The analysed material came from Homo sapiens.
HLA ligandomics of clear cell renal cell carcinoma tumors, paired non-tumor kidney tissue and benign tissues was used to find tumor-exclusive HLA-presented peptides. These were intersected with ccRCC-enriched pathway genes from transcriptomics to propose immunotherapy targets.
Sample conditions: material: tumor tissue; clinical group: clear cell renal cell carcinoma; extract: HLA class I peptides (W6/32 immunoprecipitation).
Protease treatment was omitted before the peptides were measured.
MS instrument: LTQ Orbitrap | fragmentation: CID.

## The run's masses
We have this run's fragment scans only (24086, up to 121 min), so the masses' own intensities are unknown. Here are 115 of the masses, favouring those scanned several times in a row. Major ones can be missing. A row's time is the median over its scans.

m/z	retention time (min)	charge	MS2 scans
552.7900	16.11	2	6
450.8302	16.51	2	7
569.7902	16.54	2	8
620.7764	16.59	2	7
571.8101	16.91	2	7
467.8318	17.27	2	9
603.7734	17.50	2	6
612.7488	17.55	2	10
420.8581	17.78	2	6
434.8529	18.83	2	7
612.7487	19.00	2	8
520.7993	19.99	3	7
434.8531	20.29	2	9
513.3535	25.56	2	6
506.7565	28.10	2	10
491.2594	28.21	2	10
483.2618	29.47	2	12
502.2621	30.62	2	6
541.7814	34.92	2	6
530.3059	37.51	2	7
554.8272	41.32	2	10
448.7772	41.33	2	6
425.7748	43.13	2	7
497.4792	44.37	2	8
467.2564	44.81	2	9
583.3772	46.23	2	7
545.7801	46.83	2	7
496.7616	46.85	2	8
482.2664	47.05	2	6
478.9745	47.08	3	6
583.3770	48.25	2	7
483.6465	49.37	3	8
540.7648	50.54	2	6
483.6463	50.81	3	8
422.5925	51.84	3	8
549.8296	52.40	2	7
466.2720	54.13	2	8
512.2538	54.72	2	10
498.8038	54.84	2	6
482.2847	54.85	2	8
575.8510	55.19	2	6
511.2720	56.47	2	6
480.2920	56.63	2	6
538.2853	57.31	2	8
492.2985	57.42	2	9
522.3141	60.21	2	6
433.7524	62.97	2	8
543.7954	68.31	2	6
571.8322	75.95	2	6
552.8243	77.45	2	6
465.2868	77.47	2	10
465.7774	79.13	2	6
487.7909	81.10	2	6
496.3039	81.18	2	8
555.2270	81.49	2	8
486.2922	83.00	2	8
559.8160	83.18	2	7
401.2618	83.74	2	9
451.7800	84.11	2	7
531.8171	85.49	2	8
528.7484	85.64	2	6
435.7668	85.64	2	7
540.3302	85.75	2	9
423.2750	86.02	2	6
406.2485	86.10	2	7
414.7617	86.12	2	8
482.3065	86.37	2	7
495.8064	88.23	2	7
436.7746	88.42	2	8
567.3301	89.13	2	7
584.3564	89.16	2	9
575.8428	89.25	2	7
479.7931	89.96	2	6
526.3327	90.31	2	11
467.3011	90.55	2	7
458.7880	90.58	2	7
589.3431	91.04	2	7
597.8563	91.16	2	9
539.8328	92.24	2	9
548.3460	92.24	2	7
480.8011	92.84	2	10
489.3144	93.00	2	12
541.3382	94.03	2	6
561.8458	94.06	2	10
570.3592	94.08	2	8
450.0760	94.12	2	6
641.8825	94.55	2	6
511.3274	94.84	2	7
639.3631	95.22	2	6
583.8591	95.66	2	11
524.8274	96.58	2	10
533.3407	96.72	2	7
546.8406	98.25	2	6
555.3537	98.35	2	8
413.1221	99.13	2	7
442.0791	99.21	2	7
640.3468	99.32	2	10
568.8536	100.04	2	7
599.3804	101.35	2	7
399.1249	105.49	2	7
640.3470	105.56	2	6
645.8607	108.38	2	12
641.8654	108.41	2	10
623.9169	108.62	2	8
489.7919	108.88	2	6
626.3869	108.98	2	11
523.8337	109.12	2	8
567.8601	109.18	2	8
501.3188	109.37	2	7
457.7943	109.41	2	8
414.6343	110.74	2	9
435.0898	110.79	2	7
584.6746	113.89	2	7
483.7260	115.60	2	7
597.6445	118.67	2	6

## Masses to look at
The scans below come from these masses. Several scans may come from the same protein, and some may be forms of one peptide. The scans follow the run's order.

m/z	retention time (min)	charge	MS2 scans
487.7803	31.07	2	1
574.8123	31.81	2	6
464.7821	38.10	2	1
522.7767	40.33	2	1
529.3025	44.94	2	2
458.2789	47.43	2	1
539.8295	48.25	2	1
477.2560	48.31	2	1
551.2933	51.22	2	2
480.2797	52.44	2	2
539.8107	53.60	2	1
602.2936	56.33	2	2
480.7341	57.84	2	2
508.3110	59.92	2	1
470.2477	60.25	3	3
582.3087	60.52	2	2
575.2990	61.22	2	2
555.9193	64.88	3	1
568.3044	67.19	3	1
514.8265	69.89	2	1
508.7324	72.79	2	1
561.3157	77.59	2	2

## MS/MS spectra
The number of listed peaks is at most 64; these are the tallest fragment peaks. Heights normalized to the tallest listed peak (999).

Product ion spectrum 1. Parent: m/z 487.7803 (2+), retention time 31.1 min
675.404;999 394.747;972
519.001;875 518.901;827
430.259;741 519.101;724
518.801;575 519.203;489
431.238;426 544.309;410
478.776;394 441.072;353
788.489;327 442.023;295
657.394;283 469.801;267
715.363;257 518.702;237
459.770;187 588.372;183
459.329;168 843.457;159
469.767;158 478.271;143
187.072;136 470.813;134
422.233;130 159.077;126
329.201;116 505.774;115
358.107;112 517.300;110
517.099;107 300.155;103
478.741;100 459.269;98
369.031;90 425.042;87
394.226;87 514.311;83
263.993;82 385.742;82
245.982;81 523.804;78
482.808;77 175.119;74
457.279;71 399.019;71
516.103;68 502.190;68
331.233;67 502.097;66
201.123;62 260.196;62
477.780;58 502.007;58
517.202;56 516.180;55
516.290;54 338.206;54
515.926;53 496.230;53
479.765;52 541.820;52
Top hit: GEISEKAKL (almost certain)
From: E3 ubiquitin-protein ligase Mdm2 (MDM2, Q00987)
Peak labels: y2+ +KL 260.196, y3+ +A 331.233, y4+ +K 459.329, y5+ +E 588.372, y6+ +S 675.404, y6++ 338.206, y7+ +I 788.489, y7++ 394.747, y8++ +E 459.269, b2+ +GE 187.072, b3+ +I 300.155, b7+ 715.363, b8+ +K 843.457, b8++ 422.233, y6-H2O+ 657.394, y6-H2O++ 329.201, y7-H2O++ 385.742, a2+ 159.077, precursor-H2O++ 478.776, EKAK internal 457.279

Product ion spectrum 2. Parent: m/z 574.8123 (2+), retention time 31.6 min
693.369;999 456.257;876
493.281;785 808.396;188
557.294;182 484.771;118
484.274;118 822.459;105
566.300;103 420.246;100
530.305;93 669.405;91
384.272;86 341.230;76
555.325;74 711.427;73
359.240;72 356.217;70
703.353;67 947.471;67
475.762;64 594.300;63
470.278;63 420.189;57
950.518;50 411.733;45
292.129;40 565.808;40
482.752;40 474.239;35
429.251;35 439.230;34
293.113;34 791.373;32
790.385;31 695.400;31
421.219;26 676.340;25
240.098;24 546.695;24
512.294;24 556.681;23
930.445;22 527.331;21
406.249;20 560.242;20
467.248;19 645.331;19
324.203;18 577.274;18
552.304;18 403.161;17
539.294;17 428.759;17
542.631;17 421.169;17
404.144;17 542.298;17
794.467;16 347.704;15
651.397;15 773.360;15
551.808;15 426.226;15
Top hit: ALRDVRQQY (almost certain)
From: Vimentin (VIM, P08670)
Peak labels: y4+ 594.300, y5+ +V 693.369, y6+ +D 808.396, y7++ +R 482.752, y8++ +L 539.294, b3+ +ALR 341.230, b4+ +D 456.257, b5+ +V 555.325, b6+ +R 711.427, b6++ 356.217, b7++ +Q 420.246, b8++ +Q 484.274, y2-H2O+ 292.129, y2-NH3+ 293.113, y3-H2O+ 420.189, y3-NH3+ 421.169, y4-NH3+ 577.274, y5-NH3+ 676.340, y6-H2O+ 790.385, y6-NH3+ 791.373, y7-NH3+ 947.471, y7-NH3++ 474.239, b3-NH3+ 324.203, b4-NH3+ 439.230, b6-NH3++ 347.704, b7-NH3+ 822.459, b7-NH3++ 411.733, b8-NH3+ 950.518, b8-NH3++ 475.762, a5+ 527.331, precursor-H2O++ 565.808, precursor-NH3++ 566.300, VRQQ internal 512.294

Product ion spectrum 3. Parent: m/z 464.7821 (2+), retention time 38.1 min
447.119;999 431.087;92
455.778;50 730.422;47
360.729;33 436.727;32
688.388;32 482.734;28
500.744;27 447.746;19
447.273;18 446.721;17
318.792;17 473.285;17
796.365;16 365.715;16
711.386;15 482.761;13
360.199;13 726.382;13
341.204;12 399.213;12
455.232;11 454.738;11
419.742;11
Top hit: VVTGVIGQR (highly likely)
From: Guanylate cyclase soluble subunit beta-1 (GUCY1B1, Q02153)
Peak labels: y3+ +GQR 360.199, y4+ +I 473.285, y7+ +TGV 730.422, y7++ 365.715, precursor-H2O++ 455.778

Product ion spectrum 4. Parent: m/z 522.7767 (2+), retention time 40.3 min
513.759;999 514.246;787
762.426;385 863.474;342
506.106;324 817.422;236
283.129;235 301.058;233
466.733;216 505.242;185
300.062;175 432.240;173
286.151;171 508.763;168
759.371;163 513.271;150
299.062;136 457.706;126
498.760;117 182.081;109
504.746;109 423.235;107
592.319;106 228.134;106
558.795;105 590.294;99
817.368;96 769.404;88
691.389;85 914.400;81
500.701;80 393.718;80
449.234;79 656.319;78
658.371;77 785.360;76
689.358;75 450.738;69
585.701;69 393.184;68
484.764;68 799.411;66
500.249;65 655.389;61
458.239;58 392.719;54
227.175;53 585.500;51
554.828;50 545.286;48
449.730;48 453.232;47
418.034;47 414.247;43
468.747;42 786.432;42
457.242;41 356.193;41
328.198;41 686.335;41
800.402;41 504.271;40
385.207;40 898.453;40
Top hit: VQQVHVATY (almost certain)
From: Nuclear respiratory factor 1 (NRF1, Q16656)
Peak labels: y1+ +Y 182.081, y2+ +T 283.129, y4+ +VA 453.232, y5+ +H 590.294, y6+ +V 689.358, y7+ +Q 817.422, b2+ +VQ 228.134, b3+ +Q 356.193, b5+ +VH 592.319, b6+ +V 691.389, b7+ +A 762.426, b8+ +T 863.474, b8++ 432.240, y7-H2O+ 799.411, y7-NH3+ 800.402, b8-H2O++ 423.235, a3+ 328.198

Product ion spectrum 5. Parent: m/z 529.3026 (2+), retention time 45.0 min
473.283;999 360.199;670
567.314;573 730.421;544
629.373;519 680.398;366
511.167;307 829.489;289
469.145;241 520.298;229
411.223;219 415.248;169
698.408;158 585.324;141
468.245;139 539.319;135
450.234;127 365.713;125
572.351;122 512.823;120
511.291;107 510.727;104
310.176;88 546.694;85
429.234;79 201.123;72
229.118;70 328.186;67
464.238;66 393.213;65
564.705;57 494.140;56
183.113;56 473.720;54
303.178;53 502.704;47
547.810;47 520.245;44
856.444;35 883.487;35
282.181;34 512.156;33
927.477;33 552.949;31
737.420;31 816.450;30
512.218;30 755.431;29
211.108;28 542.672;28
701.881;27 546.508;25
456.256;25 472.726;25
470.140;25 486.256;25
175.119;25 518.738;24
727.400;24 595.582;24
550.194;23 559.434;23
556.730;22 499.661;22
Relative to scan 3, this peptide measures about 129.04 Da heavier. Shared peaks include that scan's y3+, y4+, y7+ and y7++.
Top hit: EVVTGVIGQR (almost certain)
From: Guanylate cyclase soluble subunit beta-1 (GUCY1B1, Q02153)
Peak labels: y1+ +R 175.119, y2+ +Q 303.178, y3+ +G 360.199, y4+ +I 473.283, y5+ +V 572.351, y6+ +G 629.373, y7+ +T 730.421, y7++ 365.713, y8+ +V 829.489, y8++ 415.248, b2+ +EV 229.118, b3+ +V 328.186, b4+ +T 429.234, b5+ +G 486.256, b6+ +V 585.324, b7+ +I 698.408, b8+ +G 755.431, b9+ +Q 883.487, y4-NH3+ 456.256, b2-H2O+ 211.108, b3-H2O+ 310.176, b4-H2O+ 411.223, b5-H2O+ 468.245, b6-H2O+ 567.314, b7-H2O+ 680.398, b8-H2O+ 737.420, a2+ 201.123, precursor-H2O++ 520.298

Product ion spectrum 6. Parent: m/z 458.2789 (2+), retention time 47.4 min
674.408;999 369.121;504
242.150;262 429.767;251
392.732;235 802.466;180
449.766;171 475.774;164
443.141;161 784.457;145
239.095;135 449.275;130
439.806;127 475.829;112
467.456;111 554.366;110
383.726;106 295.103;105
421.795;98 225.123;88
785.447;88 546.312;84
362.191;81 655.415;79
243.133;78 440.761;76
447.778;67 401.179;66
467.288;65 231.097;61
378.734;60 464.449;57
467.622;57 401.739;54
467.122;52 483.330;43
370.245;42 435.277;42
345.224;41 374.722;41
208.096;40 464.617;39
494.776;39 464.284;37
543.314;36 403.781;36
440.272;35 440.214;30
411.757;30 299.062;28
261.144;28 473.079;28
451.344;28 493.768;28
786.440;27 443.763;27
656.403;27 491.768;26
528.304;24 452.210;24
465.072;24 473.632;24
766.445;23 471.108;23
Top hit: IQKLATEL (almost certain)
From: Glutamine--fructose-6-phosphate aminotransferase [isomerizing] 1 (GFPT1, Q06210)
Peak labels: y2+ +EL 261.144, y3+ +T 362.191, y5+ +LA 546.312, y6+ +K 674.408, y7+ +Q 802.466, y7++ 401.739, b2+ +IQ 242.150, b3+ +K 370.245, b4+ +L 483.330, b5+ +A 554.366, b6+ +T 655.415, b7+ +E 784.457, b7++ 392.732, y2-H2O+ 243.133, y5-H2O+ 528.304, y6-H2O+ 656.403, y7-NH3+ 785.447, b2-NH3+ 225.123, b7-H2O+ 766.445, b7-H2O++ 383.726, precursor-H2O++ 449.275, precursor-NH3++ 449.766, TE internal 231.097

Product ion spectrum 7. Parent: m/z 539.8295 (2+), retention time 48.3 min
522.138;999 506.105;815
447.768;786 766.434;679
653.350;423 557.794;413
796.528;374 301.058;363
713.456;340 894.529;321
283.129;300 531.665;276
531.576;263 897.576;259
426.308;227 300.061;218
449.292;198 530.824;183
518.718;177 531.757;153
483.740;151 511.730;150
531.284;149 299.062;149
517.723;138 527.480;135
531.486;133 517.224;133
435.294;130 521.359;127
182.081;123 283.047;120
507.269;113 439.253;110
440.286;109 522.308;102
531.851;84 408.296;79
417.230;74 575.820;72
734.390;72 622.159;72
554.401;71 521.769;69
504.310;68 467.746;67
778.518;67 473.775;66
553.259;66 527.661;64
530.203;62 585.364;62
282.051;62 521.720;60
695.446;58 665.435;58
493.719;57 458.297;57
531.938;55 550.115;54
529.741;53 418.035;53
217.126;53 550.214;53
Top hit: ALKIKEITY (almost certain)
From: Glutamine--fructose-6-phosphate aminotransferase [isomerizing] 1 (GFPT1, Q06210) (or a close relative)
Peak labels: y1+ +Y 182.081, y2+ +T 283.129, y5+ +KEI 653.350, y6+ +I 766.434, y7+ +K 894.529, y7++ 447.768, y8++ +L 504.310, b4+ 426.308, b5+ +K 554.401, b7+ +EI 796.528, b8+ +T 897.576, b8++ 449.292, y7-NH3++ 439.253, b4-H2O+ 408.296, b6-H2O+ 665.435, b7-H2O+ 778.518, b8-H2O++ 440.286, precursor-H2O++ 530.824

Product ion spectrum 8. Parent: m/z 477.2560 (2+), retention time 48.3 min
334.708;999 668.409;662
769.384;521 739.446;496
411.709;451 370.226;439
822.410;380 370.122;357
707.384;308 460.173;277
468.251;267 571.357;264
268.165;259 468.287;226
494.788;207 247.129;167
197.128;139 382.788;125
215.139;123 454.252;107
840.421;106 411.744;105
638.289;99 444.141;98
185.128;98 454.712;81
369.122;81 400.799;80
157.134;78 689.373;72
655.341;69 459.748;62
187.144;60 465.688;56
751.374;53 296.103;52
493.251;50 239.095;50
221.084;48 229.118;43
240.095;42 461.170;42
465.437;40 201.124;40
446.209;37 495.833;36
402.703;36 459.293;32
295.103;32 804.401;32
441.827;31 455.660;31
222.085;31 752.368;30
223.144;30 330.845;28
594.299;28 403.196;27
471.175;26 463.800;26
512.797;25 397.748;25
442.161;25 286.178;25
Top hit: LANGHTLDL (almost certain)
From: Basement membrane-specific heparan sulfate proteoglycan core protein (HSPG2, P98160)
Peak labels: y2+ +DL 247.129, y6+ 655.341, y7+ +N 769.384, y8+ +A 840.421, b2+ +LA 185.128, b5+ +NGH 493.251, b6+ +T 594.299, b7+ +L 707.384, b8+ +D 822.410, b8++ 411.709, y2-H2O+ 229.118, y7-H2O+ 751.374, b7-H2O+ 689.373, b8-H2O+ 804.401, b8-H2O++ 402.703, b8-NH3++ 403.196, a2+ 157.134, precursor-H2O++ 468.251
Probable second peptide in the scan: ITAPPSRVL, 2+, precursor 477.29. Ions: b2+ 215.139, b3+ 286.178, y5+ 571.357, y6+ 668.409, y7+ 739.446

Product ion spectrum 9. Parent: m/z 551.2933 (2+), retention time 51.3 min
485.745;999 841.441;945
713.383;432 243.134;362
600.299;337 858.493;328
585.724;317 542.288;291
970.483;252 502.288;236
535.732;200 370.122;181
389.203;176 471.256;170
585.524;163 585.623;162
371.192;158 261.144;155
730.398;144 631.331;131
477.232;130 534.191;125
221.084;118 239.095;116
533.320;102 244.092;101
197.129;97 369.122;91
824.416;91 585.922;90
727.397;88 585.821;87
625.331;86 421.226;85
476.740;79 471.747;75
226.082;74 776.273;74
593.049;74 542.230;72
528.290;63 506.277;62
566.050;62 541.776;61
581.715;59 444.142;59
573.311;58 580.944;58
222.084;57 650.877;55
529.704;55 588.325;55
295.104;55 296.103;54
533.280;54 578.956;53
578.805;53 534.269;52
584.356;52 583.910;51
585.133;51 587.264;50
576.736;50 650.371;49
Top hit: NEKVELQEL (almost certain)
From: Vimentin (VIM, P08670) (or a close relative)
Peak labels: y2+ +EL 261.144, y3+ +Q 389.203, y4+ +L 502.288, y5+ +E 631.331, y6+ +V 730.398, y7+ +K 858.493, b2+ +NE 244.092, b4+ +KV 471.256, b5+ +E 600.299, b6+ +L 713.383, b7+ +Q 841.441, b7++ 421.226, b8+ +E 970.483, b8++ 485.745, y2-H2O+ 243.134, y3-H2O+ 371.192, b2-H2O+ 226.082, b7-NH3+ 824.416, b8-H2O++ 476.740, b8-NH3++ 477.232, precursor-H2O++ 542.288

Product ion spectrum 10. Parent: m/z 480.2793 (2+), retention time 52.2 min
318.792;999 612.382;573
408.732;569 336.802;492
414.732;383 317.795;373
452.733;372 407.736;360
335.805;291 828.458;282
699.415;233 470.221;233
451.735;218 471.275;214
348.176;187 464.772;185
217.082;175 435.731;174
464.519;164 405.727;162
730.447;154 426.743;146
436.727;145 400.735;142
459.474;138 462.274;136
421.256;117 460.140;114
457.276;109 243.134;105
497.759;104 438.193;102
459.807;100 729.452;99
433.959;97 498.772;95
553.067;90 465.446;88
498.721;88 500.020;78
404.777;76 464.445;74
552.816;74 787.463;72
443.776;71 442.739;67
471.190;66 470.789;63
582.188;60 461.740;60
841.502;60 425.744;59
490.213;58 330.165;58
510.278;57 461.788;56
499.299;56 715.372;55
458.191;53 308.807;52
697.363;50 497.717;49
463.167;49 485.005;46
Top hit: TQRLISEL (highly likely)
From: Phosphatidylinositol 4-kinase beta (PI4KB, Q9UBF8)
Peak labels: y3+ +SEL 348.176, y6+ +RLI 730.447, b4+ 499.299, b5+ +I 612.382, b6+ +S 699.415, b7+ +E 828.458, b7++ 414.732, y2-H2O+ 243.134, y3-H2O+ 330.165, b7-H2O++ 405.727, precursor-H2O++ 471.275

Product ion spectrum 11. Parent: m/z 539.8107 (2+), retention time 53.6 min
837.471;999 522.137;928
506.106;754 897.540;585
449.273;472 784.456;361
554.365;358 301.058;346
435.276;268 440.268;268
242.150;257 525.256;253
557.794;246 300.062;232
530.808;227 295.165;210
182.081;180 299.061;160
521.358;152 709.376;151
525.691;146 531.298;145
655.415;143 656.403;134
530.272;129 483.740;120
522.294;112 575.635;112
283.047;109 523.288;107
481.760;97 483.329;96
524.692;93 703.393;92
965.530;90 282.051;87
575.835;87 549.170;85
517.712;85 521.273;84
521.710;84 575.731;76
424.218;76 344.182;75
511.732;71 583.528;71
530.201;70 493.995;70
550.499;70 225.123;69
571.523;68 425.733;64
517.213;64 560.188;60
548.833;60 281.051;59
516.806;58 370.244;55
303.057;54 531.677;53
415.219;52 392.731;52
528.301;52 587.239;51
Against scan 6, this peptide measures about 163.06 Da heavier. The peaks in common include scan 6's b2+, b3+, b4+, b5+, b6+, b7+ and b7++. Moved by the same mass: that scan's y3+ to 525.256 (y4+ here), y5+ to 709.376 (y6+ here), y6+ to 837.471 (y7+ here), y7+ to 965.530 (y8+ here).
Top hit: IQKLATELY (almost certain)
From: Glutamine--fructose-6-phosphate aminotransferase [isomerizing] 1 (GFPT1, Q06210)
Peak labels: y1+ +Y 182.081, y2+ +L 295.165, y4+ +TE 525.256, y6+ +LA 709.376, y7+ +K 837.471, y8+ +Q 965.530, b2+ +IQ 242.150, b3+ +K 370.244, b4+ +L 483.329, b5+ +A 554.365, b6+ +T 655.415, b7+ +E 784.456, b7++ 392.731, b8+ +L 897.540, b8++ 449.273, b2-NH3+ 225.123, b8-H2O++ 440.268, precursor-H2O++ 530.808, precursor-NH3++ 531.298, TEL internal 344.182, LATE internal 415.219

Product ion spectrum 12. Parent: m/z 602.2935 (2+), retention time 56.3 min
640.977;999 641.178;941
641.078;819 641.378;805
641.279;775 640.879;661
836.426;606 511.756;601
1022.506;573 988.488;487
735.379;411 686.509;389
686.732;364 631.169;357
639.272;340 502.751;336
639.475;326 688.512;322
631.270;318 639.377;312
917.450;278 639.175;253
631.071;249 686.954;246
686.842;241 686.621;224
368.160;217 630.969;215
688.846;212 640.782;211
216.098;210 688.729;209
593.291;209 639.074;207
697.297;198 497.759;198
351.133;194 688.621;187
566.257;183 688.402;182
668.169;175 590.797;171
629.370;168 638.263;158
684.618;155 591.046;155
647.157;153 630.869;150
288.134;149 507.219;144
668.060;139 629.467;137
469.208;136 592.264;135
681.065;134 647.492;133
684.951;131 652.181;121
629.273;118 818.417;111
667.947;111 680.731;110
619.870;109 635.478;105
Top hit: SQAPHTITWY (almost certain)
From: Basement membrane-specific heparan sulfate proteoglycan core protein (HSPG2, P98160)
Peak labels: y2+ +WY 368.160, y3+ +T 469.208, y7+ 917.450, y8+ +A 988.488, b2+ +SQ 216.098, b7+ 735.379, b8+ +T 836.426, b9+ +W 1022.506, b9++ 511.756, b8-H2O+ 818.417, b9-H2O++ 502.751, precursor-H2O++ 593.291

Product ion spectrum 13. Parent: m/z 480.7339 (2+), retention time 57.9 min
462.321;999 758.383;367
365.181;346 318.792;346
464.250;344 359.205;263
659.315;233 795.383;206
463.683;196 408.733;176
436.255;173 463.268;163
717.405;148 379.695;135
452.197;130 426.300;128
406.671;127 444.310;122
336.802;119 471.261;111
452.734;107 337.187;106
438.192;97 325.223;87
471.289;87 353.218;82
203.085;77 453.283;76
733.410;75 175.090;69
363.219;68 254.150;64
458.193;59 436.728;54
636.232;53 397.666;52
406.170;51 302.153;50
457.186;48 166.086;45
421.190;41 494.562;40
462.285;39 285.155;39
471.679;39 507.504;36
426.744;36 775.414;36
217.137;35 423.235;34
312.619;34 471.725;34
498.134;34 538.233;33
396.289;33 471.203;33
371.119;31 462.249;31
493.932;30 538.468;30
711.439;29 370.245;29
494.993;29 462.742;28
Top hit: AMVGGHLEF (more likely than not)
From: Basement membrane-specific heparan sulfate proteoglycan core protein (HSPG2, P98160), if the peptide is right
Peak labels: y1+ +F 166.086, y6+ 659.315, y7+ +V 758.383, y7++ 379.695, b2+ +AM 203.085, b3+ +V 302.153, b8+ 795.383, a2+ 175.090, precursor-H2O++ 471.725

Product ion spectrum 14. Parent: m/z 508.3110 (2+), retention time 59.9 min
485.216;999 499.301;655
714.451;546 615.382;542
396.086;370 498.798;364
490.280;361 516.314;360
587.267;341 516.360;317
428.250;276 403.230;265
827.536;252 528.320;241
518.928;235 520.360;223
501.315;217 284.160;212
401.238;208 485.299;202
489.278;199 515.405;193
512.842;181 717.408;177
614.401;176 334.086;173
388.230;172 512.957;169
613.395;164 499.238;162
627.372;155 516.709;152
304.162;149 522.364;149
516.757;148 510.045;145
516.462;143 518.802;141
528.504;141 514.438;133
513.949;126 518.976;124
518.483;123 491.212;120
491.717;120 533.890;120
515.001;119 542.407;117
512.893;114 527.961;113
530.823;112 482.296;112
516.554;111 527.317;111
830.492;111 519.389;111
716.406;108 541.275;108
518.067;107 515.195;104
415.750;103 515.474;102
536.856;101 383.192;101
Top hit: TSIVVLVER (almost certain)
From: Proteolipid protein 2 (PLP2, Q04941)
Peak labels: y2+ +ER 304.162, y3+ +V 403.230, y4+ +L 516.314, y5+ +V 615.382, y6+ +V 714.451, y7+ +I 827.536, b4+ 401.238, b6+ +VL 613.395, b3-H2O+ 284.160, b5-H2O+ 482.296, precursor-H2O++ 499.301
Probable second peptide in the scan: DATLLIVNR, 2+, precursor 507.80. Ions: y3+ 388.230, y4+ 501.315, y5+ 614.401, b6+ 627.372

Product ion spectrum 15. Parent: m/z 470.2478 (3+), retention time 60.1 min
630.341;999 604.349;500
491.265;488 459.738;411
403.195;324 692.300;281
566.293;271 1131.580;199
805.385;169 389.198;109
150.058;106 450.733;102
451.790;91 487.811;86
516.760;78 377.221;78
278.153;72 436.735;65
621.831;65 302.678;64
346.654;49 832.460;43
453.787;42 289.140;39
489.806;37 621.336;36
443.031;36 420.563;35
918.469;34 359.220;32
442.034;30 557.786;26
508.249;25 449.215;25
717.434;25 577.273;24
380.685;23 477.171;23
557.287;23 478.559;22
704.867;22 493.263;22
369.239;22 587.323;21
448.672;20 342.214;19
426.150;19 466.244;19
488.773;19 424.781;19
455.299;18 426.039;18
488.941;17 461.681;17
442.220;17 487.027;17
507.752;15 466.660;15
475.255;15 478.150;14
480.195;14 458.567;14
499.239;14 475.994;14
Top hit: REYQDLLNVKM (almost certain)
From: Vimentin (VIM, P08670) (or a close relative)
Peak labels: y1+ +M 150.058, y2+ +K 278.153, y3+ +V 377.221, y4+ +N 491.265, y5+ +L 604.349, y5++ 302.678, y6+ +L 717.434, y6++ 359.220, y7+ +D 832.460, b3+ +REY 449.215, b4+ +Q 577.273, b4++ 289.140, b5+ +D 692.300, b5++ 346.654, b6+ +L 805.385, b6++ 403.195, b7+ +L 918.469, b7++ 459.738, b8++ +N 516.760, b9+ +V 1131.580, b9++ 566.293, b10++ +K 630.341, y5-NH3+ 587.323, b7-H2O++ 450.733, b8-H2O++ 507.752, b8-NH3++ 508.249, b9-H2O++ 557.287, b9-NH3++ 557.786, b10-H2O++ 621.336, b10-NH3++ 621.831, precursor++ 704.867, NVK internal 342.214, LNVK internal 455.299

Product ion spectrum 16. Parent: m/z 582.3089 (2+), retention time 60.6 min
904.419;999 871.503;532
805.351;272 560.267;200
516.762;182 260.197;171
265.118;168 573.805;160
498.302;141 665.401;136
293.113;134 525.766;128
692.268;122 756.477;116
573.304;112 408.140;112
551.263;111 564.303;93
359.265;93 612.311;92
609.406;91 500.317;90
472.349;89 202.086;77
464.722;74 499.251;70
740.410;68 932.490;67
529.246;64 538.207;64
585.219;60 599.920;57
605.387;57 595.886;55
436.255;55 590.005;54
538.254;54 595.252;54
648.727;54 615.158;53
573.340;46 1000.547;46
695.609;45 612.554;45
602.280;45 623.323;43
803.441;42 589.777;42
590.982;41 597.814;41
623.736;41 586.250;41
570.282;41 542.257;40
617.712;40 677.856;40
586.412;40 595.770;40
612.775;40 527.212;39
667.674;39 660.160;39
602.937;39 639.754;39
Top hit: YEDFHIVKL (almost certain)
From: ATPase GET3 (GET3, O43681)
Peak labels: y2+ +KL 260.197, y3+ +V 359.265, y4+ +I 472.349, y5+ +H 609.406, y6+ +F 756.477, y7+ +D 871.503, y7++ 436.255, y8+ +E 1000.547, b2+ +YE 293.113, b3+ +D 408.140, b5+ +FH 692.268, b6+ +I 805.351, b7+ +V 904.419, b8++ +K 516.762, a2+ 265.118, precursor-H2O++ 573.304

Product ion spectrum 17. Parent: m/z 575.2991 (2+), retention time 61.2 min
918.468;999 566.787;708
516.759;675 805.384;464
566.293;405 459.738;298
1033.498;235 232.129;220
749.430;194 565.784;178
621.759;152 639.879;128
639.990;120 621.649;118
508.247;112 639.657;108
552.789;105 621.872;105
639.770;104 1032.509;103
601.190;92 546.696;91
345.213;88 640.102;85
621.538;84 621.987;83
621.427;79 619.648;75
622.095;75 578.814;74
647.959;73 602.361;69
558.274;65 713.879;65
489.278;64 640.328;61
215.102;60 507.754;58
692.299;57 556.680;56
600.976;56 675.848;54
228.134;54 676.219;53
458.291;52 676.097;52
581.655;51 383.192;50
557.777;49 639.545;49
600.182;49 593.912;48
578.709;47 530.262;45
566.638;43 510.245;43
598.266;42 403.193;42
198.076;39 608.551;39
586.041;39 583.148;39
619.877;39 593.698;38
Compared with scan 15, this peptide measures about 259.14 Da lighter. The peaks in common include that scan's b5+, b6+, b6++, b7+, b7++ and b8++. Shifted by that mass: scan 15's y4+ to 232.129 (y2+ here), y5+ to 345.213 (y3+ here).
Top hit: REYQDLLNV (highly likely)
From: Vimentin (VIM, P08670) (or a close relative)
Peak labels: y2+ +NV 232.129, y3+ +L 345.213, b5+ 692.299, b6+ +L 805.384, b6++ 403.193, b7+ +L 918.468, b7++ 459.738, b8+ +N 1032.509, b8++ 516.759, y2-NH3+ 215.102, b8-H2O++ 507.754, b8-NH3++ 508.247, precursor-H2O++ 566.293, precursor-NH3++ 566.787, LN internal 228.134

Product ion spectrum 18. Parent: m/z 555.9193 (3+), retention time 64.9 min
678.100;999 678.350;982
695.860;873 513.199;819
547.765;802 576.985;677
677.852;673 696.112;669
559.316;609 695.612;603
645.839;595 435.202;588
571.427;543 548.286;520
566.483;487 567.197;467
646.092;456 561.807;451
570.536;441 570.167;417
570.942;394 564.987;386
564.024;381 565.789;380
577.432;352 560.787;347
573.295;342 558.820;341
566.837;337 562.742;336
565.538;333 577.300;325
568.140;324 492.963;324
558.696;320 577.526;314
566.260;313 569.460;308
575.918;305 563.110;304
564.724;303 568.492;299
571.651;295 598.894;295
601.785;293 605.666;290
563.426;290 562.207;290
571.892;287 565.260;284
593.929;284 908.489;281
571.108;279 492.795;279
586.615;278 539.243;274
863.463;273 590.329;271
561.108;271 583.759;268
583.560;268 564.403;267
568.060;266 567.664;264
Top hit: no confident match

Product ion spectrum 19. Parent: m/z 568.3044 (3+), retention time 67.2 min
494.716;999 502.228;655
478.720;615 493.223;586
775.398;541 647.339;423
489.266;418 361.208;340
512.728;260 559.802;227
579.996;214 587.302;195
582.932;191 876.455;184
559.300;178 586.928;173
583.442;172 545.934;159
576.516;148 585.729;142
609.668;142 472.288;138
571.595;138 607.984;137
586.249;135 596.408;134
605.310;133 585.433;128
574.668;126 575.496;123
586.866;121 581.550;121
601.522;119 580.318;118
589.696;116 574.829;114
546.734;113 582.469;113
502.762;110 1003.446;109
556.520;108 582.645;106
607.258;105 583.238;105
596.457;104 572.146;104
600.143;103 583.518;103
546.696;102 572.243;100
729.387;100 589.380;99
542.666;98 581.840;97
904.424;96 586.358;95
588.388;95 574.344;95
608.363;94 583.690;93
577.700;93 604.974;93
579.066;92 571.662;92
Top hit: no confident match

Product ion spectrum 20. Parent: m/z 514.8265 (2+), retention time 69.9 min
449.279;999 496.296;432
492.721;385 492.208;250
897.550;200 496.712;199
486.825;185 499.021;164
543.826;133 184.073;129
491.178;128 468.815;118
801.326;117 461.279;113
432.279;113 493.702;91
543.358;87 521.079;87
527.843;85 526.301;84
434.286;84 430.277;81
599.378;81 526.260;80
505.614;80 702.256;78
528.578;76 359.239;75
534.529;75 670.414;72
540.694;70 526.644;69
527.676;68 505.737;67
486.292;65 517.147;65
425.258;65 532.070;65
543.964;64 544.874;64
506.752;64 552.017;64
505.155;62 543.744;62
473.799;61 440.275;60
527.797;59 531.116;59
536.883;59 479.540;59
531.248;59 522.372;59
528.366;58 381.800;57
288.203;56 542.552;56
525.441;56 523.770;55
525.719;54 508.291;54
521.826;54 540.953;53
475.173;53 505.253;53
Top hit: STALILAARL (almost certain)
From: Neurogenic locus notch homolog protein 3 (NOTCH3, Q9UM47)
Peak labels: y2+ +RL 288.203, y3+ +A 359.239, y4+ +A 430.277, y5+ +L 543.358, b5+ 486.292, b6+ +L 599.378, b7+ +A 670.414, b9+ +AR 897.550, b9++ 449.279, b9-H2O++ 440.275

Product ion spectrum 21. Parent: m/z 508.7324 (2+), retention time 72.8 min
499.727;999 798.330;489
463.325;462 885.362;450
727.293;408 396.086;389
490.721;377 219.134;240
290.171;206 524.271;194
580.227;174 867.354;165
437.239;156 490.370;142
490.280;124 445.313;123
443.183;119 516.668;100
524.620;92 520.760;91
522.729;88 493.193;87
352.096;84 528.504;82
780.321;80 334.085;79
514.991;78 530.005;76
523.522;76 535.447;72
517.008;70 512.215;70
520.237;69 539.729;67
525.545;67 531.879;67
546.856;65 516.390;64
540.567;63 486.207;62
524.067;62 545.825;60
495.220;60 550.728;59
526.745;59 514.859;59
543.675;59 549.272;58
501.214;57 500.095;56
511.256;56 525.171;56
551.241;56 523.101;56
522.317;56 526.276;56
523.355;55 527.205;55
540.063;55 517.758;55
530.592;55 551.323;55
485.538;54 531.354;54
Top hit: FEDTSFASL (almost certain)
From: ATP-dependent RNA helicase DDX18 (DDX18, Q9NVP1)
Peak labels: y2+ +SL 219.134, y3+ +A 290.171, y4+ +F 437.239, y5+ +S 524.271, b4+ 493.193, b5+ +S 580.227, b6+ +F 727.293, b7+ +A 798.330, b8+ +S 885.362, b7-H2O+ 780.321, b8-H2O+ 867.354, precursor-H2O++ 499.727

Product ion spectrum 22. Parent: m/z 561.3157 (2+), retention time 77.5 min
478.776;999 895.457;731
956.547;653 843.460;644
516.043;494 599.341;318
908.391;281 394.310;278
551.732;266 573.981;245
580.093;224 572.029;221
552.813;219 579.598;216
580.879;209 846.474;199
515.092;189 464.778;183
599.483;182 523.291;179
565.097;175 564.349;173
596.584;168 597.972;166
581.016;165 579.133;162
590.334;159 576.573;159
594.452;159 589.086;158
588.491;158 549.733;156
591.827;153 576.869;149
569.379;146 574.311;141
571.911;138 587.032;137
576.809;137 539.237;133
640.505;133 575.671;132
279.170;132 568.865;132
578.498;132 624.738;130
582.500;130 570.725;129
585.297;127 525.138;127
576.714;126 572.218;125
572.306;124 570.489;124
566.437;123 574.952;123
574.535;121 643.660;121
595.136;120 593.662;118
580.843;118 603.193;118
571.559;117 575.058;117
Top hit: ILKEDPFLF (highly likely)
From: Metastasis-associated in colon cancer protein 1 (MACC1, Q6ZN28)
Peak labels: y2+ +LF 279.170, y4+ +PF 523.291, y7+ +KED 895.457, b5+ 599.341, b7+ +PF 843.460, b8+ +L 956.547, b8++ 478.776

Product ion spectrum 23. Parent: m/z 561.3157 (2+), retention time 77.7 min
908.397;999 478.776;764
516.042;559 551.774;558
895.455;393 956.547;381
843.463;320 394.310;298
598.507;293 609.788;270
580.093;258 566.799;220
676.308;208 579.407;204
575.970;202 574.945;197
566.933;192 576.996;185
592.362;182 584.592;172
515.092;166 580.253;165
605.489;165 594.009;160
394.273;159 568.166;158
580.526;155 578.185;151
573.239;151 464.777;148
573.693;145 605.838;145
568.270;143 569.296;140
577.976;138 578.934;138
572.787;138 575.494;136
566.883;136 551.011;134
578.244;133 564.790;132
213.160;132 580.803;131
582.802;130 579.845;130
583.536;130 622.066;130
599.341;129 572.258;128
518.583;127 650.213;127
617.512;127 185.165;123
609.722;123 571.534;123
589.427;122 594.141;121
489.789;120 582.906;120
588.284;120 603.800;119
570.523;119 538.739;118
Same precursor as scan 22 and at about the same time. The peaks in common include that scan's b5+, b7+, b8+, b8++ and y7+.
Top hit: ILKEDPFLF (highly likely)
From: Metastasis-associated in colon cancer protein 1 (MACC1, Q6ZN28)
Peak labels: y7+ 895.455, b5+ 599.341, b7+ +PF 843.463, b8+ +L 956.547, b8++ 478.776

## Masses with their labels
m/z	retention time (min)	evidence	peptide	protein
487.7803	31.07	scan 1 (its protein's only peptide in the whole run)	GEISEKAKL	MDM2 (rests on one peptide)
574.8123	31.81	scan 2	ALRDVRQQY	VIM
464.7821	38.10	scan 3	VVTGVIGQR	GUCY1B1
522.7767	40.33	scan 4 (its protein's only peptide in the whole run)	VQQVHVATY	NRF1 (rests on one peptide)
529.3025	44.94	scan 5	EVVTGVIGQR	GUCY1B1
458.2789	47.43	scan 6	IQKLATEL	GFPT1
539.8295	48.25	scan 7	ALKIKEITY	GFPT1 (or a close relative)
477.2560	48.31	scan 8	LANGHTLDL	HSPG2
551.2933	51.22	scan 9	NEKVELQEL	VIM (or a close relative)
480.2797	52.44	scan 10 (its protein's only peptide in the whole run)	TQRLISEL	PI4KB (rests on one peptide)
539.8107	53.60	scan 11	IQKLATELY	GFPT1
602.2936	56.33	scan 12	SQAPHTITWY	HSPG2
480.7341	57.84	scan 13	AMVGGHLEF (uncertain)	HSPG2, if the peptide is right
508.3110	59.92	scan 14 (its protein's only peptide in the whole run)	TSIVVLVER	PLP2 (rests on one peptide)
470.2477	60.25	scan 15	REYQDLLNVKM	VIM (or a close relative)
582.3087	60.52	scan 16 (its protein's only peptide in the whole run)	YEDFHIVKL	GET3 (rests on one peptide)
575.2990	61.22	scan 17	REYQDLLNV	VIM (or a close relative)
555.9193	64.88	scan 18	unknown	-
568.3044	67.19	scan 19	unknown	-
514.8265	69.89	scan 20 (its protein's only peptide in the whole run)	STALILAARL	NOTCH3 (rests on one peptide)
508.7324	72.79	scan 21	FEDTSFASL	DDX18
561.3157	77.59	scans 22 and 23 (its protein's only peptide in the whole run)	ILKEDPFLF	MACC1 (rests on one peptide)

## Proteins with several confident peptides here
- Scans 2, 9, 15 and 17: 4 peptides of Vimentin (VIM, P08670). These scans cover residues 102-110, 268-276 and 381-391 of its 466 residues. 3 of the peptides could also come from a close relative.
- Scans 3 and 5: 2 peptides of Guanylate cyclase soluble subunit beta-1 (GUCY1B1, Q02153). These scans cover residues 527-536 of its 619 residues.
- Scans 6, 7 and 11: 3 peptides of Glutamine--fructose-6-phosphate aminotransferase [isomerizing] 1 (GFPT1, Q06210). These scans cover residues 545-553 and 574-582 of its 699 residues. 1 of the peptides could also come from a close relative.
- Scans 8 and 12: 2 peptides of Basement membrane-specific heparan sulfate proteoglycan core protein (HSPG2, P98160). These scans cover residues 2545-2553 and 2559-2568 of its 4391 residues. Scan 13 may belong here too.